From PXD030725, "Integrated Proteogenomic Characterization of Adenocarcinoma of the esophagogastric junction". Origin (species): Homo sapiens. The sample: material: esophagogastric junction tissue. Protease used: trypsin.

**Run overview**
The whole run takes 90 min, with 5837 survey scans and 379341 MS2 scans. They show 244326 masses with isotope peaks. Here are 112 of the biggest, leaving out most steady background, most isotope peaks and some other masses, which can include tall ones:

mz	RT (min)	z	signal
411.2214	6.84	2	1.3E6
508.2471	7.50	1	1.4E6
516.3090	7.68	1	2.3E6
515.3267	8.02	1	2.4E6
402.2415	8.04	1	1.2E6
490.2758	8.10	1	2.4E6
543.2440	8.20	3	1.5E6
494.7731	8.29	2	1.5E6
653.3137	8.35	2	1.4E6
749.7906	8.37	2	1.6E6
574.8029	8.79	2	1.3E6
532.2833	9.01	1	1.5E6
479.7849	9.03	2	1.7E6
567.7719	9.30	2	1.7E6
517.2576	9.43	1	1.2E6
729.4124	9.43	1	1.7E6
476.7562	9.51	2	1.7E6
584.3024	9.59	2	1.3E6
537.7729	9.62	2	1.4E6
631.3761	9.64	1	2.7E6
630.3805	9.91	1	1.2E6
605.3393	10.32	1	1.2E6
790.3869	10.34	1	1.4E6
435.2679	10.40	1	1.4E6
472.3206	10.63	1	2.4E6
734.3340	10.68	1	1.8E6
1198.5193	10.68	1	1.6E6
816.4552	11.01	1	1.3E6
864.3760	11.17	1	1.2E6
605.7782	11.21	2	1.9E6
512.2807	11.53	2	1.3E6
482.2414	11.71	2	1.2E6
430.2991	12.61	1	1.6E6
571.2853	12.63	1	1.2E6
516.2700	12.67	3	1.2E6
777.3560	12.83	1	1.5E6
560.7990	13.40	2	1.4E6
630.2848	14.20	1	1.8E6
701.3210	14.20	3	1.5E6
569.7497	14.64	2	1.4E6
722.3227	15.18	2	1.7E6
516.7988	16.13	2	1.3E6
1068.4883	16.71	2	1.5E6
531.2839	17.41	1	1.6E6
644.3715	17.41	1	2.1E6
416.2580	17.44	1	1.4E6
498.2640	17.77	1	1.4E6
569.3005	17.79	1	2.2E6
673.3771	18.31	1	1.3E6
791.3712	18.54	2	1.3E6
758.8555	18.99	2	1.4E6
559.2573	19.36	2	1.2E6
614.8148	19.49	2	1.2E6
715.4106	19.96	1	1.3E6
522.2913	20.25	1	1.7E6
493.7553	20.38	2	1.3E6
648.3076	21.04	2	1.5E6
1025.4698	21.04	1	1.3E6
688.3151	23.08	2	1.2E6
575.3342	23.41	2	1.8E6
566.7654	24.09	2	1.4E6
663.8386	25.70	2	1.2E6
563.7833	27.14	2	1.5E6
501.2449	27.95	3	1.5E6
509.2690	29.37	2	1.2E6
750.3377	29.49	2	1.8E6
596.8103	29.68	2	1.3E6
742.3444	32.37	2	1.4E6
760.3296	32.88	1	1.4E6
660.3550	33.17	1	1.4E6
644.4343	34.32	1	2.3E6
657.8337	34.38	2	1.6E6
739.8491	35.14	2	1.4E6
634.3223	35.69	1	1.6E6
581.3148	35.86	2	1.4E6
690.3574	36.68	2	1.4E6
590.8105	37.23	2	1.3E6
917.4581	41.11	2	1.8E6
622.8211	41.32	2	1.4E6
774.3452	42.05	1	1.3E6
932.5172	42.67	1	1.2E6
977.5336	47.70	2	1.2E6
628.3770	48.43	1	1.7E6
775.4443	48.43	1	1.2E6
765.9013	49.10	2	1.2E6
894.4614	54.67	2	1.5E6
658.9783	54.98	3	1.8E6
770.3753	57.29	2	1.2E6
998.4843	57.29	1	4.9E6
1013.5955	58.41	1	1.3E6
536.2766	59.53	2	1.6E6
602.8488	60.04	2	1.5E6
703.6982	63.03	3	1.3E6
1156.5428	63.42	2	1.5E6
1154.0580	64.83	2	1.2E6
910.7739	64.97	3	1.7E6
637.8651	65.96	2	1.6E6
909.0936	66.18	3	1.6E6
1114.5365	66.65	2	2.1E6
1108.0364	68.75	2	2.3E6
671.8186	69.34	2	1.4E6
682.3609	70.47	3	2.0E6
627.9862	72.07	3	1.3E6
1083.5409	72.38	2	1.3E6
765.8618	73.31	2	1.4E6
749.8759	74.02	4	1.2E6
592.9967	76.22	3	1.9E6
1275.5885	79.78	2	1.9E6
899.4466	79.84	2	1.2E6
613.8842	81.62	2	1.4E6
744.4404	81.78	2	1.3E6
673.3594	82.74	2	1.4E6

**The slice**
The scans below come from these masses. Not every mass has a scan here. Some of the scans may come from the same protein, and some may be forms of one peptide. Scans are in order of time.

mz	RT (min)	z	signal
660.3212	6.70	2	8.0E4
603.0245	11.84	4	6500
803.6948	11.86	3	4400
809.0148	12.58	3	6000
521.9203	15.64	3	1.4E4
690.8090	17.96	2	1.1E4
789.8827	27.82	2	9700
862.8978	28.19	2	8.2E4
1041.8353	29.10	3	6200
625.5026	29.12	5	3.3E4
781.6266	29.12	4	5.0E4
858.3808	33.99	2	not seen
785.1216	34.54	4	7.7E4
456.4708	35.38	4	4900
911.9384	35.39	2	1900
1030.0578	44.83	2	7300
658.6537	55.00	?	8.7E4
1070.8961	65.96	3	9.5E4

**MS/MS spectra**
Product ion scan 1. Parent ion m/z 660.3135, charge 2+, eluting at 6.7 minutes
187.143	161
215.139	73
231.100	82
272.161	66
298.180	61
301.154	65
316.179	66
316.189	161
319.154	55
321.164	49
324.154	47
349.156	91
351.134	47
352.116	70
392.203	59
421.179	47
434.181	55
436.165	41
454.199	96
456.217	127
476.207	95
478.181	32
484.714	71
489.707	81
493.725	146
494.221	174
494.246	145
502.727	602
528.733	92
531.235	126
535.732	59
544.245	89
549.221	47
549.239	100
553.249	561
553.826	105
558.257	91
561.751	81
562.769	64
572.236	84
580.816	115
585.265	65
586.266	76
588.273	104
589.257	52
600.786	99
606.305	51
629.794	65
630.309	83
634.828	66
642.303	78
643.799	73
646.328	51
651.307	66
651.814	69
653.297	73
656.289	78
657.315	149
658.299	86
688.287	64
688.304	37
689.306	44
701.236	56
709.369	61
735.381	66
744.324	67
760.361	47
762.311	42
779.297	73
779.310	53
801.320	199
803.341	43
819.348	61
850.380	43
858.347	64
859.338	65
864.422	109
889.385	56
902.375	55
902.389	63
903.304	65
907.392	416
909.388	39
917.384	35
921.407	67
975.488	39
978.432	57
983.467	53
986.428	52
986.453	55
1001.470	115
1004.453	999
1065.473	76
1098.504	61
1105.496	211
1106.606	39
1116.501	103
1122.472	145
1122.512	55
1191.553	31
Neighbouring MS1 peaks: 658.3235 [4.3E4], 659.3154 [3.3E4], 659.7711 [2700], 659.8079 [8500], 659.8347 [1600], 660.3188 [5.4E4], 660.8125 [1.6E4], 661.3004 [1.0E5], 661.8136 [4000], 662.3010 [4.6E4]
Interpretation: TLTPGGHAEHDGK
Estimated confidence: 99%
From: Cysteine-rich protein 2 (CRIP2, P52943)
Fragment matches:
y10	1004.453
y10(2+)	502.727
y11(2+)	553.249
y9	907.392
y11	1105.496
y10-17(2+)	494.221
b3	316.189
a2	187.143
y10-18(2+)	493.725
y4	456.217
b10	1001.470
b9	864.422
b11	1116.501
internal PGGHAE	549.239
y12-18(2+)	600.786
y9(2+)	454.199
y11-18(2+)	544.245
y6	656.289
b2	215.139
p-17(2+)	651.814
p-18(2+)	651.307
b8	735.381
y5	585.265
y3-18	301.154
b3-18	298.180
b11-18	1098.504
y9-18	889.385
y3	319.154
y10-18	986.453
b10-18	983.467
b7-18	646.328
y8	850.380

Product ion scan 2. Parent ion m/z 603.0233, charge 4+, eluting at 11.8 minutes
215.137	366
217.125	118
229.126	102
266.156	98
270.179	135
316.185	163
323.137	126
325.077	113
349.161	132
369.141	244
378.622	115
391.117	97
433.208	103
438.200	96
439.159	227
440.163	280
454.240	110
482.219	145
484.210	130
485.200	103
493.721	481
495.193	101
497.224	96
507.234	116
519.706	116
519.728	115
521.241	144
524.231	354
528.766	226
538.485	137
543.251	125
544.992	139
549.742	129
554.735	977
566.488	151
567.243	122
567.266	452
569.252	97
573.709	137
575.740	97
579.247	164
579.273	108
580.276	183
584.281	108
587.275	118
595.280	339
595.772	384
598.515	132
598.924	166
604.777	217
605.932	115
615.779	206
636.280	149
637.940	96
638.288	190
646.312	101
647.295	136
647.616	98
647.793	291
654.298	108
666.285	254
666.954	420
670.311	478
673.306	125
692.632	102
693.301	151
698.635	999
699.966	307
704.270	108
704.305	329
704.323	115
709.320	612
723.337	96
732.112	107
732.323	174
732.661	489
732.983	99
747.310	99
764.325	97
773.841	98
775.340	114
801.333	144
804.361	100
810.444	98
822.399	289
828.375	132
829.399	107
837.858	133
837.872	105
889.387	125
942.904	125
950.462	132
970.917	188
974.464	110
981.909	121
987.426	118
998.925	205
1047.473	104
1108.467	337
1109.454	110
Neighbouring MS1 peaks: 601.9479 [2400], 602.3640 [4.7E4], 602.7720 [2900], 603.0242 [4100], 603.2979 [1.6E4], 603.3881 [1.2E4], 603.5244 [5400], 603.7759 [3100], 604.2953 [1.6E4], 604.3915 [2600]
Against scan 1, this peptide measures about 1089.45 Da heavier. The peaks in common include scan 1's b2 and b3. Shifted by that mass, divided by the ion's charge: scan 1's y9(2+) to 998.925 (y17(2+) here).
Interpretation: TLTPGGHAEHDGKPFC[Carbamidomethyl]HKPC[Carbamidomethyl]Y
Estimated confidence: 99%
From: Cysteine-rich protein 2 (CRIP2, P52943)
Fragment matches:
y18(3+)	698.635
y8(2+)	554.735
internal PFC[Carbamidomethyl]HK	670.311
y4	567.266
b2	215.137
y18(4+)	524.231
y8	1108.467
y17(3+)	666.285
y3	439.159
y17(2+)	998.925
y19(3+)	732.323
b3	316.185
y10(2+)	647.295
y13(2+)	837.858
p-18(4+)	598.515
internal PGGH	349.161
b11-18(2+)	549.742
b12(2+)	587.275
y5	704.323
b16(3+)	569.252
y12-18(2+)	764.325

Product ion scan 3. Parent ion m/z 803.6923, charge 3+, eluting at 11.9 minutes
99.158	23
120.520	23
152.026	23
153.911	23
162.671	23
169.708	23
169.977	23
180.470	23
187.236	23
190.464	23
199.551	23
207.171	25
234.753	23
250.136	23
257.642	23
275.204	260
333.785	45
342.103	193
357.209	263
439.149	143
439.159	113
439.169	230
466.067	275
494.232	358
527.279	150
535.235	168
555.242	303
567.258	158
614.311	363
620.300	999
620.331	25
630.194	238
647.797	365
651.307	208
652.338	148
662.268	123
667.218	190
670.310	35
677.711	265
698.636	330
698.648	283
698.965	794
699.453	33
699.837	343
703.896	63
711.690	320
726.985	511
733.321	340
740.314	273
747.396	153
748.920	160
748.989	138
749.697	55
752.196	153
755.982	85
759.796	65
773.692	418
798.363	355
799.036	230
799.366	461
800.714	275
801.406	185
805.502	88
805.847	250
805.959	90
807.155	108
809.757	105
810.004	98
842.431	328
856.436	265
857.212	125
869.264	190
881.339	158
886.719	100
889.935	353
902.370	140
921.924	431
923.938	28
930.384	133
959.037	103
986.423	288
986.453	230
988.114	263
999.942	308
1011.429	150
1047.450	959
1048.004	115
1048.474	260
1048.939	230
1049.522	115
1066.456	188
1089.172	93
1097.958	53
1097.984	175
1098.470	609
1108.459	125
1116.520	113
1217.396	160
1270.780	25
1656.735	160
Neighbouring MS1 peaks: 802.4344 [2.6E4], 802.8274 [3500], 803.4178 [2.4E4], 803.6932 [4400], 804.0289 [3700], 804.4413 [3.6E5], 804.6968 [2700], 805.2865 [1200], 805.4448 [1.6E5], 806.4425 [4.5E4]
The same neutral mass and time as scan 2, whose y3, y4, y8 and y18(3+) recur. So it is probably the same peptide, though this scan can't settle it alone.
Interpretation: unassigned

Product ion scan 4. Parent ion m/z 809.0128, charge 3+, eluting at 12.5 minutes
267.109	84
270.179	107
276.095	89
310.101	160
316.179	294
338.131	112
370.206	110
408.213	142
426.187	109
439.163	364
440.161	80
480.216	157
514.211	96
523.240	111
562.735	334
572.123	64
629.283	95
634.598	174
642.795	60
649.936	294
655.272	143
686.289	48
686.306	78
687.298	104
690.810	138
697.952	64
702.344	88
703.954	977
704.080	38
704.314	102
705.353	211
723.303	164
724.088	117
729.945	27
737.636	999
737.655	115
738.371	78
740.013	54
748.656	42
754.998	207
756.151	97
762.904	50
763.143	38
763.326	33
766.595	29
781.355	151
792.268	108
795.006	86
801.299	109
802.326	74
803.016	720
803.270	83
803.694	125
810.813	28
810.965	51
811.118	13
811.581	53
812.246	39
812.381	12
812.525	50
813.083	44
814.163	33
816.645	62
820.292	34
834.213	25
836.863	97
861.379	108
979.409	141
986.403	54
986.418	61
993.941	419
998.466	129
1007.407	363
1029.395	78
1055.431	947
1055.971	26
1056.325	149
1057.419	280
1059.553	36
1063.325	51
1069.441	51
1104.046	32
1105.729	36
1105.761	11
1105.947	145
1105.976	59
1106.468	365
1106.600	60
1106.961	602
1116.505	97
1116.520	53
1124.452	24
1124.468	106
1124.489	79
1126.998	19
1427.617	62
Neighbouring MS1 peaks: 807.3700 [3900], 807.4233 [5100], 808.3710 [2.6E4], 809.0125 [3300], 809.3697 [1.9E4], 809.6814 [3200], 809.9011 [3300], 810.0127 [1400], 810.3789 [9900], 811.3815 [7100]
Interpretation: TLTPGGHAEHDGQPYC[Carbamidomethyl]HKPC[Carbamidomethyl]Y
Estimated confidence: 70%
Next best: none of these, probability 30%
From: Cysteine-rich protein 2 (CRIP2, P52943), if the peptide is right
Fragment matches:
y19(3+)	737.636
y18(3+)	703.954
y18(2+)	1055.431
p-18(3+)	803.016
b18(2+)	993.941
y3	439.163
y8(2+)	562.735
b15(2+)	781.355
y19(2+)	1105.947
y10(2+)	655.272
b14-18(2+)	690.810
internal C[Carbamidomethyl]HKP	523.240
b16(2+)	861.379
y8	1124.468
y5-17	687.298
y5	704.314
b11	1116.505
y7(2+)	514.211
internal PYC[Carbamidomethyl]HK	686.306

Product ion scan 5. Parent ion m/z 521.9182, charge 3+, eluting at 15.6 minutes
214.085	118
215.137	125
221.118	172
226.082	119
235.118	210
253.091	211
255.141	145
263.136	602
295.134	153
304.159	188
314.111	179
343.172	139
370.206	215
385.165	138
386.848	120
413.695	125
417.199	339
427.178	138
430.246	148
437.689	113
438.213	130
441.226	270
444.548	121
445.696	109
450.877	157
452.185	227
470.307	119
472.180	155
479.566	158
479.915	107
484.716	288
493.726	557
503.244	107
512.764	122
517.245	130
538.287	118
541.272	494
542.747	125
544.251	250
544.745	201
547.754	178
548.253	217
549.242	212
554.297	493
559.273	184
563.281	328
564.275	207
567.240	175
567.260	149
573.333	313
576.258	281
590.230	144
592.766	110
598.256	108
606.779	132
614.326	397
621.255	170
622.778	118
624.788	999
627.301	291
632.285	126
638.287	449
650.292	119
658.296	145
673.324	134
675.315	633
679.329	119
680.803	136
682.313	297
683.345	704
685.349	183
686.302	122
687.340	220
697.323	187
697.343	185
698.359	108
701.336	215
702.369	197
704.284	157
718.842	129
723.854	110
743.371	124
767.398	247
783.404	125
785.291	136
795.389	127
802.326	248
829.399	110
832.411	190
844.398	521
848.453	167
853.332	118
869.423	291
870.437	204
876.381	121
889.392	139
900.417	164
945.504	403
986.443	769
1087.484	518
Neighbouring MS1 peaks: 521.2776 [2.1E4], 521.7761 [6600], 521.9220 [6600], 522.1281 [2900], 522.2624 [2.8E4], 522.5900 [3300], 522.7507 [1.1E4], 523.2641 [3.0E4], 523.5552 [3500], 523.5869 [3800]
Relative to scan 1, the neutral mass is about 244.12 Da heavier. Shared peaks include scan 1's b2. Shifted by that mass, divided by the ion's charge: that scan's y3 to 563.281 (y5 here), y5 to 829.399 (y7 here), y6 to 900.417 (y8 here), y9(2+) to 576.258 (y11(2+) here), y10(2+) to 624.788 (y12(2+) here).
Interpretation: TLTPGGHAEHDGKPF
Estimated confidence: 99%
From: Cysteine-rich protein 2 (CRIP2, P52943)
Fragment matches:
y12(2+)	624.788
y13(2+)	675.315
y2	263.136
y5	563.281
y11(2+)	576.258
y10(2+) iso1	548.253
y10(2+)	547.754
y8	900.417
y11-18(2+)	567.260
y4-18	430.246
b2	215.137
y7	829.399

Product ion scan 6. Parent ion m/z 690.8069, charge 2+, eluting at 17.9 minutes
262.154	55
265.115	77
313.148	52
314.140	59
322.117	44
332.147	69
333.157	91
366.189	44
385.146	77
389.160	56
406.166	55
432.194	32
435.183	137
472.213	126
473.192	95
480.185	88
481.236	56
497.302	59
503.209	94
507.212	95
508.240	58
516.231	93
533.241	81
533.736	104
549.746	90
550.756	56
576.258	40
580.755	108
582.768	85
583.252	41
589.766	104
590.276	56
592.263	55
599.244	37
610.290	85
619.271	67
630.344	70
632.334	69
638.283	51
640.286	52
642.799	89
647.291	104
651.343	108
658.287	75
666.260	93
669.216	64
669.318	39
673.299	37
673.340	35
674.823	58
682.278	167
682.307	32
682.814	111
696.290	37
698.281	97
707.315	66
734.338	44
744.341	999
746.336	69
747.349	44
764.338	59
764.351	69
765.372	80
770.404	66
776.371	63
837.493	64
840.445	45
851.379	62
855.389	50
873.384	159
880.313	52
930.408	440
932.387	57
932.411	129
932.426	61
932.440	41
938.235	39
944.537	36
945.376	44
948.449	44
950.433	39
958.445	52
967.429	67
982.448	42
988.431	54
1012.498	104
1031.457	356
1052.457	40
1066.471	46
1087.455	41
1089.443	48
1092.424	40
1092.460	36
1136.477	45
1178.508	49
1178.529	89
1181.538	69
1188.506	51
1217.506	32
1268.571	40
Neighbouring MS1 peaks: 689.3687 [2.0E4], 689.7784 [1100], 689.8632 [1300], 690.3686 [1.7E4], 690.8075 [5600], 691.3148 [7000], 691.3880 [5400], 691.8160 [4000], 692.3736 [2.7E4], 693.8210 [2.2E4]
Interpretation: TTFTGEPNTC[Carbamidomethyl]PR
Estimated confidence: 99%
From: Cysteine-rich protein 2 (CRIP2, P52943)
Fragment matches:
y6	744.341
y8	930.408
y9	1031.457
y7	873.384
internal FTGE	435.183
b9-17	932.411
y10-18(2+)	580.755
y10(2+)	589.766
y5	647.291
y9(2+)	516.231
y10	1178.529
y4	533.241
b6-18	619.271
b5	508.240
internal PNT	313.148
y11(2+)	640.286
b11-18	1188.506
y7-18	855.389
b7	734.338
b10-17	1092.424
y3	432.194
p-17(2+)	682.307

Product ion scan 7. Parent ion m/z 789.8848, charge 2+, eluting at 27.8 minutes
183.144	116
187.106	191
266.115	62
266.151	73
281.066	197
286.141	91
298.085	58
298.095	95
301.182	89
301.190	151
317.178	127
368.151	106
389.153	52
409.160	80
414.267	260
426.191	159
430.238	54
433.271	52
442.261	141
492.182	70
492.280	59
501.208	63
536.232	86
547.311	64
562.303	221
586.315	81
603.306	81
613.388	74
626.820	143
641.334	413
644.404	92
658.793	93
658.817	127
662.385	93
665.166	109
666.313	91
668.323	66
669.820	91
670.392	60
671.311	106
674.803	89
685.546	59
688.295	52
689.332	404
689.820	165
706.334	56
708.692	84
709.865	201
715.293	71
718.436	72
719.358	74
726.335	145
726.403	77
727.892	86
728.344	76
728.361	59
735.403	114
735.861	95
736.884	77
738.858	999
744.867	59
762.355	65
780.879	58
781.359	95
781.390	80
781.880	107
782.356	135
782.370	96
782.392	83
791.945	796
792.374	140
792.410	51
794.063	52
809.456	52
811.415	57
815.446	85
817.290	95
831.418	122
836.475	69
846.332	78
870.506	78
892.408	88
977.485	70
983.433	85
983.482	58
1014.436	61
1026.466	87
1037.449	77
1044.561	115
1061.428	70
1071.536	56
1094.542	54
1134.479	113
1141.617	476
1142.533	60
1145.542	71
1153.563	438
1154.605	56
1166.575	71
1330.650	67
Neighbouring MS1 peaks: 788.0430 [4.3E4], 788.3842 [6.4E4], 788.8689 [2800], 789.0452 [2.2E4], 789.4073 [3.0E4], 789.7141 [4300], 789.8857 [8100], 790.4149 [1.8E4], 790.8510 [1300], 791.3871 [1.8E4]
Interpretation: C[Carbamidomethyl]HKPC[Carbamidomethyl]YATLFGPK
Estimated confidence: 98%
From: Cysteine-rich protein 2 (CRIP2, P52943)
Fragment matches:
y10	1153.563
y11(2+)	641.334
y12(2+)	709.865
b3	426.191
y3	301.190
b2	298.095
p-17(2+)	781.359
y6	662.385
b3-17	409.160
b6	846.332
b8-17(2+)	501.208
p-18(2+)	780.879

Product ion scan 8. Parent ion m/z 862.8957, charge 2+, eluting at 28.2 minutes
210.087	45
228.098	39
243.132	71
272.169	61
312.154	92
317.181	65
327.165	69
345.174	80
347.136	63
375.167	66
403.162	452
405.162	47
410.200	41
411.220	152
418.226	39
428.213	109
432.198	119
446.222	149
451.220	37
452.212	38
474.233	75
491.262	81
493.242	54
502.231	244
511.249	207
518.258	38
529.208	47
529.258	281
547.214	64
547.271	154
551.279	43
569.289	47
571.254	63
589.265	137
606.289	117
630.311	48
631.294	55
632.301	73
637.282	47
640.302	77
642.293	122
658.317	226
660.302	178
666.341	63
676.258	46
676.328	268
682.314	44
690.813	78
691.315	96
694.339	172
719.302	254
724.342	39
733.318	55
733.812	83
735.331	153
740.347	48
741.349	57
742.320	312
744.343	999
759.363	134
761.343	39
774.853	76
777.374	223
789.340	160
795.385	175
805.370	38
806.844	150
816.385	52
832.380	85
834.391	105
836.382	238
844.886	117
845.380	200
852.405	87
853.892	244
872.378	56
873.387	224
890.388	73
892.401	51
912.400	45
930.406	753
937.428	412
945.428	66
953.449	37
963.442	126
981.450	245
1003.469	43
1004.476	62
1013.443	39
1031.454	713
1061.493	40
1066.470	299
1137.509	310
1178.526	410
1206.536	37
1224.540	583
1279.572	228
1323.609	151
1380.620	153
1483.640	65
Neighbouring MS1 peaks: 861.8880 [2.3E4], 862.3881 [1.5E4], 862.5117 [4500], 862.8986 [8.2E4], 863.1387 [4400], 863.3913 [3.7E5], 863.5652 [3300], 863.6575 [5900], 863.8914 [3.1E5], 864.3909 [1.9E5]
Against scan 6, this peptide measures about 344.18 Da heavier. Shared peaks include that scan's y3, y6, y7, y8, y9 and y10. Shifted by that mass: scan 6's b5 to 852.405 (b9 here).
Interpretation: ASSVTTFTGEPNTC[Carbamidomethyl]PR
Estimated confidence: 99%
From: Cysteine-rich protein 2 (CRIP2, P52943)
Fragment matches:
y6	744.343
y8	930.406
y9	1031.454
y10	1178.526
b6-18	529.258
b7-18	676.328
b10	981.450
p-18(2+)	853.892
y11	1279.572
y7	873.387
b8-18	777.374
b8	795.385
b7	694.339
b6	547.271
y12	1380.620
b5	446.222
b10-18	963.442
y3	432.198
b5-18	428.213
b9-18	834.391
y12(2+) iso1	691.315
b9	852.405
b4	345.174
y12(2+)	690.813
y14-18(2+)	774.853
b4-18	327.165
a4	317.181
a7	666.341
y2	272.169
y13(2+)	740.347
y8-18	912.400
y9-18	1013.443
a5	418.226
b3-18	228.098
internal TTFT	451.220
a10	953.449
Further peaks fit a co-eluting peptide: IEC[Carbamidomethyl]VSAETTEDC[Carbamidomethyl]IAK (2+), giving b2 243.132, b3 403.162, y4 491.262, b4 502.231, b5 589.265, y5 606.289, b6 660.302, y6 735.331, b7 789.340, y7 836.382, b8 890.388, y8 937.428, y9 1066.470, y10 1137.509, y11 1224.540, y12 1323.609, y13 1483.640

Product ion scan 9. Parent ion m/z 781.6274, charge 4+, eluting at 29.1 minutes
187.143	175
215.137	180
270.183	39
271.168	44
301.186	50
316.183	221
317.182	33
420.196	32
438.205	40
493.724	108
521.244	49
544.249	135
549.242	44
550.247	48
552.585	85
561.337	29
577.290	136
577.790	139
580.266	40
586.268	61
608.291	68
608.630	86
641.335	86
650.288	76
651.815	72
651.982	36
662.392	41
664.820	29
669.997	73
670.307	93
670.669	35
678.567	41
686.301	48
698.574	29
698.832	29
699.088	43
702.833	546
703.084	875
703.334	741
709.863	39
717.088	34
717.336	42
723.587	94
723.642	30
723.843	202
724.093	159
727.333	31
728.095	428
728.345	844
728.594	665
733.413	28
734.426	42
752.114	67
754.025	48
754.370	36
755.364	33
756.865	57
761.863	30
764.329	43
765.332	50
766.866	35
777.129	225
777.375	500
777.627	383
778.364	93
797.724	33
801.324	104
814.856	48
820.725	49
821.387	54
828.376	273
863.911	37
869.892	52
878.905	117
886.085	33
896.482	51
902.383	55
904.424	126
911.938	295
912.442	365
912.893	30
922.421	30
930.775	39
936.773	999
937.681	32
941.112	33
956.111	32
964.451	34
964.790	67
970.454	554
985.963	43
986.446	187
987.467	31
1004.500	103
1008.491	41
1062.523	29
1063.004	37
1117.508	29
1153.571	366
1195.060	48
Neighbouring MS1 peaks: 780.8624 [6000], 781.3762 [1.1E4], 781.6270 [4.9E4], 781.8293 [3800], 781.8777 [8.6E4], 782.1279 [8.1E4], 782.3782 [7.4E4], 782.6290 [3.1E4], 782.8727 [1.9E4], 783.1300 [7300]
Against scan 2, the neutral mass is about 714.42 Da heavier. The peaks in common include scan 2's b2 and b3. Moved by the same mass, divided by the ion's charge: scan 2's y3 to 1153.571 (y10 here), y8(2+) to 911.938 (y15(2+) here), y10(2+) to 1004.500 (y17(2+) here), y13(2+) to 1195.060 (y20(2+) here), y17(3+) to 904.424 (y24(3+) here).
Interpretation: TLTPGGHAEHDGKPFC[Carbamidomethyl]HKPC[Carbamidomethyl]YATLFGPK
Estimated confidence: 99%
From: Cysteine-rich protein 2 (CRIP2, P52943)
Fragment matches:
y25(3+)	936.773
y25(4+) iso1	703.084
y26(4+) iso1	728.345
y25(4+) iso2	703.334
y26(4+) iso2	728.594
y26(3+)	970.454
y25(4+)	702.833
p-17(4+)	777.375
y26(4+)	728.095
p-17(4+) iso1	777.627
y10	1153.571
y15(2+) iso1	912.442
y15(2+)	911.938
p-18(4+)	777.129
b3	316.183
b2	215.137
a2	187.143
y10(2+) iso1	577.790
y10(2+)	577.290
y24(3+)	904.424
y17(2+)	1004.500
internal PFC[Carbamidomethyl]HK	670.307
y11(2+)	641.335
y15(3+) iso1	608.630
y17(3+)	669.997
y15(3+)	608.291
b22(3+)	821.387
y8	896.482
y3	301.186
y21(3+)	820.725
y20(2+)	1195.060
y19(3+)	754.025
internal KPC[Carbamidomethyl]Y	549.242
b18(2+)	985.963
y6	662.392
internal HDGK	438.205
y12(2+)	709.863
internal PGGHA	420.196
y5	561.337
y7	733.413

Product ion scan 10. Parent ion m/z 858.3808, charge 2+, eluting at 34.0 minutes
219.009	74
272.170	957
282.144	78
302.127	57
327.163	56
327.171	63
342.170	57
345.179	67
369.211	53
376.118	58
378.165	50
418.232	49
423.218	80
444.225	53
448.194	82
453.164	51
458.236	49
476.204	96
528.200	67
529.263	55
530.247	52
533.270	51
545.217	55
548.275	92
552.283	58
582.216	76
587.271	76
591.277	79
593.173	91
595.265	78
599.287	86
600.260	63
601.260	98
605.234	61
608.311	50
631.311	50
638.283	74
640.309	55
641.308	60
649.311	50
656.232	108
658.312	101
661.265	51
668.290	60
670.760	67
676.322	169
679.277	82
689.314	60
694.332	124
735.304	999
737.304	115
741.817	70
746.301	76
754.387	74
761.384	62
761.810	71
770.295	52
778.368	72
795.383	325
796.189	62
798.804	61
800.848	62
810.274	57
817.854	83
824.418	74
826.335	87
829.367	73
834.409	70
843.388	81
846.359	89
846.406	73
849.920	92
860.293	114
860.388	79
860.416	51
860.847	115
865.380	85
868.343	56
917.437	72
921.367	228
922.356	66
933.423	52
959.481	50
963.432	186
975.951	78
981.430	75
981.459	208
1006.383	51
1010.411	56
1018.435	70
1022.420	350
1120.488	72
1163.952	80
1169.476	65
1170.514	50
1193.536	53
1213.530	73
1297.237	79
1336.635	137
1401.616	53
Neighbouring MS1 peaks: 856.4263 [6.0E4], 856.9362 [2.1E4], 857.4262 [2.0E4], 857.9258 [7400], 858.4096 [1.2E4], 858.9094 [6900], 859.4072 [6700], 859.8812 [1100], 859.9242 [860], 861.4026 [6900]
Interpretation: ASSVTTFTGEPNTC[Trioxidation]PR
Estimated confidence: 35%
Next best: none of these, probability 65%
From: Cysteine-rich protein 2 (CRIP2, P52943), if the peptide is right
Fragment matches:
y6	735.304
y2	272.170
y9	1022.420
b8	795.383
y8	921.367
b10	981.459
b10-18	963.432
b7-18	676.322
b7	694.332
b9-18	834.409
b4	345.179
y10	1169.476
b4-18	327.163
b6-18	529.263

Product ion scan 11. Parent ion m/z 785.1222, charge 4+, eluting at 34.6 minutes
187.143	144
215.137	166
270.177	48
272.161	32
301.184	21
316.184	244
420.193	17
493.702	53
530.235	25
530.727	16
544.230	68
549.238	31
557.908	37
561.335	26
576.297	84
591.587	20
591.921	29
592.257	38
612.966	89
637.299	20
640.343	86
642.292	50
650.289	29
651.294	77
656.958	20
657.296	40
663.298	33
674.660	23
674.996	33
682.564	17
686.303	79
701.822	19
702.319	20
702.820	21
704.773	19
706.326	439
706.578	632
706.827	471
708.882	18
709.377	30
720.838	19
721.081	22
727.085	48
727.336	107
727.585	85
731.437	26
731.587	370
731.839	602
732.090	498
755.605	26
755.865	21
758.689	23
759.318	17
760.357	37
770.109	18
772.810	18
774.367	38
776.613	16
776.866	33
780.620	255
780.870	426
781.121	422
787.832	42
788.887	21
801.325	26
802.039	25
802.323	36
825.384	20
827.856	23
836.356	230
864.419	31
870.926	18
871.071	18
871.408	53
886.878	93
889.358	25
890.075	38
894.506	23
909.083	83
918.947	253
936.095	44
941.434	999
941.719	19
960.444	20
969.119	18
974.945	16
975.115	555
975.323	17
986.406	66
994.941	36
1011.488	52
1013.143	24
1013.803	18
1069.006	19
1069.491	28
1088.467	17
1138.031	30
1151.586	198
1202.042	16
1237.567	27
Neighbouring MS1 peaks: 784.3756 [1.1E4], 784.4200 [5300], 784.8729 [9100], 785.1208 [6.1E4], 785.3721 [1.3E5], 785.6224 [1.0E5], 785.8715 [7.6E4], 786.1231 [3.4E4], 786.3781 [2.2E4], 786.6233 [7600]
Interpretation: TLTPGGHAEHDGQPYC[Carbamidomethyl]HKPC[Carbamidomethyl]YGILFGPK
Estimated confidence: 99%
From: Cysteine-rich protein 2 (CRIP2, P52943)
Fragment matches:
y25(3+)	941.434
y25(4+) iso1	706.578
y26(4+) iso1	731.839
y26(3+)	975.115
y26(4+) iso2	732.090
y25(4+) iso2	706.827
y25(4+)	706.326
p-17(4+)	780.870
p-17(4+) iso1	781.121
y26(4+)	731.587
p-18(4+)	780.620
y15(2+)	918.947
b3	316.184
y10	1151.586
b2	215.137
a2	187.143
y15(3+)	612.966
y11(2+)	640.343
y10(2+)	576.297
y24(3+)	909.083
internal PYC[Carbamidomethyl]HK	686.303
b13(2+)	651.294
y22(3+) iso1	871.408
y17(2+)	1011.488
b13-18(2+)	642.292
y23(3+)	890.075
y17(3+) iso1	674.996
b9	864.419
internal PGGHAE	549.238
y21(2+)	1237.567
y5	561.335
y7	731.437
y19(3+)	758.689
y17(3+)	674.660
y8	894.506
y3	301.184
y13(2+)	788.887
y21(3+)	825.384
y18(2+)	1069.006
y22(3+)	871.071
y12(2+)	708.882
y20(2+)	1202.042

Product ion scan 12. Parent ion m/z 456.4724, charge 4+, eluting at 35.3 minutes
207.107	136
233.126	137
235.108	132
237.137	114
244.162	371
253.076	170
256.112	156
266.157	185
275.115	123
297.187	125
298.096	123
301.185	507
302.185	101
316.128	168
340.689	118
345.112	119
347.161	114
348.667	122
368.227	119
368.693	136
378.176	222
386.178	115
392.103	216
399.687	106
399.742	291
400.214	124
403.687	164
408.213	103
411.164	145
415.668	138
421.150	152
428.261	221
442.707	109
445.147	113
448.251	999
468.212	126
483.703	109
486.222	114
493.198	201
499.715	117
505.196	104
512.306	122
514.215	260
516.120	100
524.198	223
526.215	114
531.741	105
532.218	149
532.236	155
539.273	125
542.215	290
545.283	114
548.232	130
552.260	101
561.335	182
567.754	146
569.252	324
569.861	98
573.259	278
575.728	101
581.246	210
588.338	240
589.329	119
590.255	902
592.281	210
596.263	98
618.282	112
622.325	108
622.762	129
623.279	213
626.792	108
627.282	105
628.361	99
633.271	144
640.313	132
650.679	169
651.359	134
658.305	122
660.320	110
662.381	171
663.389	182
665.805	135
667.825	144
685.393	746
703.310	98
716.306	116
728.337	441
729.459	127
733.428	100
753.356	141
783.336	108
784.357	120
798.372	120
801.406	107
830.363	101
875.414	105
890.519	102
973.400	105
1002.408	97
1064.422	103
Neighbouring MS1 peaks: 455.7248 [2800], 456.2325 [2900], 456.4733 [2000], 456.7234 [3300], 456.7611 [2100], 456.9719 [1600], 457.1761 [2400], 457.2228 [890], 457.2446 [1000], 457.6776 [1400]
Compared with scan 9, the neutral mass is about 1300.62 Da lighter. The peaks in common include that scan's y3, y5 and y6.
Interpretation: PFC[Carbamidomethyl]HKPC[Carbamidomethyl]YATLFGPK
Estimated confidence: 99%
From: Cysteine-rich protein 2 (CRIP2, P52943)
Fragment matches:
y4	448.251
y3	301.185
y2	244.162
b4	542.215
a4	514.215
b4-18	524.198
b9(2+)	581.246
y5	561.335
y6	662.381
b10-18(2+)	622.762
b14-17(2+)	830.363

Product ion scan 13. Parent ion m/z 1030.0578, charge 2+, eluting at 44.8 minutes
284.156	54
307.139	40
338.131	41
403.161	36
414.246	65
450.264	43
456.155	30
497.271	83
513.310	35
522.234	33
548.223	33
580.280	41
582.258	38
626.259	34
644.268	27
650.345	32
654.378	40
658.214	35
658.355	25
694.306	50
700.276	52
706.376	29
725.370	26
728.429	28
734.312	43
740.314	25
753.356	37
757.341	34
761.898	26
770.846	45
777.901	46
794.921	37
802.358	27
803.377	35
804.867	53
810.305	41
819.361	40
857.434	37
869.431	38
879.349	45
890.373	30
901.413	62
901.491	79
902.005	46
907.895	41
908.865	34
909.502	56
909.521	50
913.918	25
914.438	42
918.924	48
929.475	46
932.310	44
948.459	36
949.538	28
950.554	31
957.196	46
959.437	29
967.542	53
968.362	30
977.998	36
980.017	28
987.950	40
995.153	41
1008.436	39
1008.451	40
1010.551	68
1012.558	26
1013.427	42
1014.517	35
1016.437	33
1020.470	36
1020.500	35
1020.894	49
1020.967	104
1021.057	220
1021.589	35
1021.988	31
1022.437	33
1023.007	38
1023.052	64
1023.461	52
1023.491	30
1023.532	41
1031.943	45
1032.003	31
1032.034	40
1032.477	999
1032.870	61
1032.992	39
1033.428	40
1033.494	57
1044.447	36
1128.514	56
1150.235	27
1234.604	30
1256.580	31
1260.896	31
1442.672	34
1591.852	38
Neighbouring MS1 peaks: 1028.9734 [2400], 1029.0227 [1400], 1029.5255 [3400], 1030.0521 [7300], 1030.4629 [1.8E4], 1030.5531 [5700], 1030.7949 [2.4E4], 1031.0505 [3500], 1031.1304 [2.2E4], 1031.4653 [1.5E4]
Interpretation: EKPLAEGPQVTGPIEVPAAR
Estimated confidence: 55%
Next best: none of these, probability 45%
From: Cysteine-rich protein 2 (CRIP2, P52943), if the peptide is right
Fragment matches:
p-18(2+)	1021.057
y10-17(2+)	497.271
y18(2+)	901.491
y10	1010.551
y4	414.246
y9	909.521
b4-18	450.264
y16	1591.852
y5	513.310
b6-18	650.345
b7	725.370

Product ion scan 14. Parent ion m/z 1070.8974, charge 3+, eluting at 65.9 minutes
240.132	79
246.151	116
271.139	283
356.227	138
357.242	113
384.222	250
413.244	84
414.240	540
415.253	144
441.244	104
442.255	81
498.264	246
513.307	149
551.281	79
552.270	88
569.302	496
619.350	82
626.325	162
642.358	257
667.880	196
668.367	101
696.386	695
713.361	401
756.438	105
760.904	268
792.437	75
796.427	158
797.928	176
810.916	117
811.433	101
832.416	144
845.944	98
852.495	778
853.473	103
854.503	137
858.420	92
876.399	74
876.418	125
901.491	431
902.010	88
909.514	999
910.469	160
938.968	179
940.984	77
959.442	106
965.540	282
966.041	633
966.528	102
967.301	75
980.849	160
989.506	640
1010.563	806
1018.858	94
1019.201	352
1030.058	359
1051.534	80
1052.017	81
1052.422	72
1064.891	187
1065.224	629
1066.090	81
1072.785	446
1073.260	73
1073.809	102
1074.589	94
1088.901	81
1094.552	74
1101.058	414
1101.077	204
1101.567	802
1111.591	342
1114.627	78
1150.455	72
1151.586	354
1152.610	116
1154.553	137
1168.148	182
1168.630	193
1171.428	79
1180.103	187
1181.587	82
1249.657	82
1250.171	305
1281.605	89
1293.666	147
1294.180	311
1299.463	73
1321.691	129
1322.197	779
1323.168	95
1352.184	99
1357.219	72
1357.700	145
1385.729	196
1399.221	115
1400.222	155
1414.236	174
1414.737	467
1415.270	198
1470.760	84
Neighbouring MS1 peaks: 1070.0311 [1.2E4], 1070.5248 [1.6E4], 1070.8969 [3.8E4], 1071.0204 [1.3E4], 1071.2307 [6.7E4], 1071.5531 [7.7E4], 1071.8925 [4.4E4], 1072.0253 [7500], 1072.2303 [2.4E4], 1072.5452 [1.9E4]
Interpretation: GVNIGGAGSYIYEKPLAEGPQVTGPIEVPAAR
Estimated confidence: 99%
From: Cysteine-rich protein 2 (CRIP2, P52943)
Fragment matches:
y9	909.514
y10	1010.563
b22(2+) iso1	1101.567
y8	852.495
y14(2+)	696.386
b11	989.506
y19(2+) iso1	966.041
p-17(3+)	1065.224
y4	414.240
b7	569.302
y28(2+) iso1	1414.737
y18(2+)	901.491
b22(2+)	1101.058
b9	713.361
y20(2+)	1030.058
b23(2+)	1151.586
y21(2+)	1111.591
b3	271.139
y19(2+)	965.540
y15(2+)	760.904
y6	642.358
b4	384.222
b6	498.264
y13(2+)	667.880
y27(2+)	1385.729
p-18(3+)	1064.891
b24(2+)	1180.103
y22(2+)	1168.148
b19(2+)	938.968
y28(2+)	1414.236
b8	626.325
y29(3+)	980.849
b18(2+)	910.469
y16(2+)	796.427
y5	513.307
a4	356.227
y25(2+)	1321.691
b10	876.418
b28(2+)	1399.221
b5	441.244
b17(2+)	845.944
b10-18	858.420
b13	1281.605
b7-17	552.270
y29(2+)	1470.760
y12(2+)	619.350
y23(2+)	1249.657
b21(2+)	1051.534
internal PAA	240.132
y26(2+)	1357.219

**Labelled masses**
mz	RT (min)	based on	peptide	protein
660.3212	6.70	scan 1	TLTPGGHAEHDGK	CRIP2
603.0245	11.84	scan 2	TLTPGGHAEHDGKPFC[Carbamidomethyl]HKPC[Carbamidomethyl]Y	CRIP2
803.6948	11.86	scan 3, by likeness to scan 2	TLTPGGHAEHDGKPFC[Carbamidomethyl]HKPC[Carbamidomethyl]Y	CRIP2
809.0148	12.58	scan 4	TLTPGGHAEHDGQPYC[Carbamidomethyl]HKPC[Carbamidomethyl]Y (uncertain)	CRIP2, if the peptide is right
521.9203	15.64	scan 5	TLTPGGHAEHDGKPF	CRIP2
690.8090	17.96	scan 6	TTFTGEPNTC[Carbamidomethyl]PR	CRIP2
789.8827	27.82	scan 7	C[Carbamidomethyl]HKPC[Carbamidomethyl]YATLFGPK	CRIP2
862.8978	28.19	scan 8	ASSVTTFTGEPNTC[Carbamidomethyl]PR	CRIP2
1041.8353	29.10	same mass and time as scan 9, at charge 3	TLTPGGHAEHDGKPFC[Carbamidomethyl]HKPC[Carbamidomethyl]YATLFGPK	CRIP2
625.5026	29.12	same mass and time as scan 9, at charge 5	TLTPGGHAEHDGKPFC[Carbamidomethyl]HKPC[Carbamidomethyl]YATLFGPK	CRIP2
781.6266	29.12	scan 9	TLTPGGHAEHDGKPFC[Carbamidomethyl]HKPC[Carbamidomethyl]YATLFGPK	CRIP2
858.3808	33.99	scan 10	ASSVTTFTGEPNTC[Trioxidation]PR (only a guess)	CRIP2, if the peptide is right
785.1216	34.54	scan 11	TLTPGGHAEHDGQPYC[Carbamidomethyl]HKPC[Carbamidomethyl]YGILFGPK	CRIP2
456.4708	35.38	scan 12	PFC[Carbamidomethyl]HKPC[Carbamidomethyl]YATLFGPK	CRIP2
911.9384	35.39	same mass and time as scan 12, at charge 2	PFC[Carbamidomethyl]HKPC[Carbamidomethyl]YATLFGPK	CRIP2
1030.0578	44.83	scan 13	EKPLAEGPQVTGPIEVPAAR (uncertain)	CRIP2, if the peptide is right
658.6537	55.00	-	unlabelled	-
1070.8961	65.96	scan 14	GVNIGGAGSYIYEKPLAEGPQVTGPIEVPAAR	CRIP2

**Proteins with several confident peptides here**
- Scans 1, 2, 5, 6, 7, 8, 9, 11, 12 and 14: 10 peptides of Cysteine-rich protein 2 (CRIP2, P52943). These scans cover residues 38-97, 113-128 and 159-186 of its 208 residues. Scans 4, 10 and 13 may belong here too.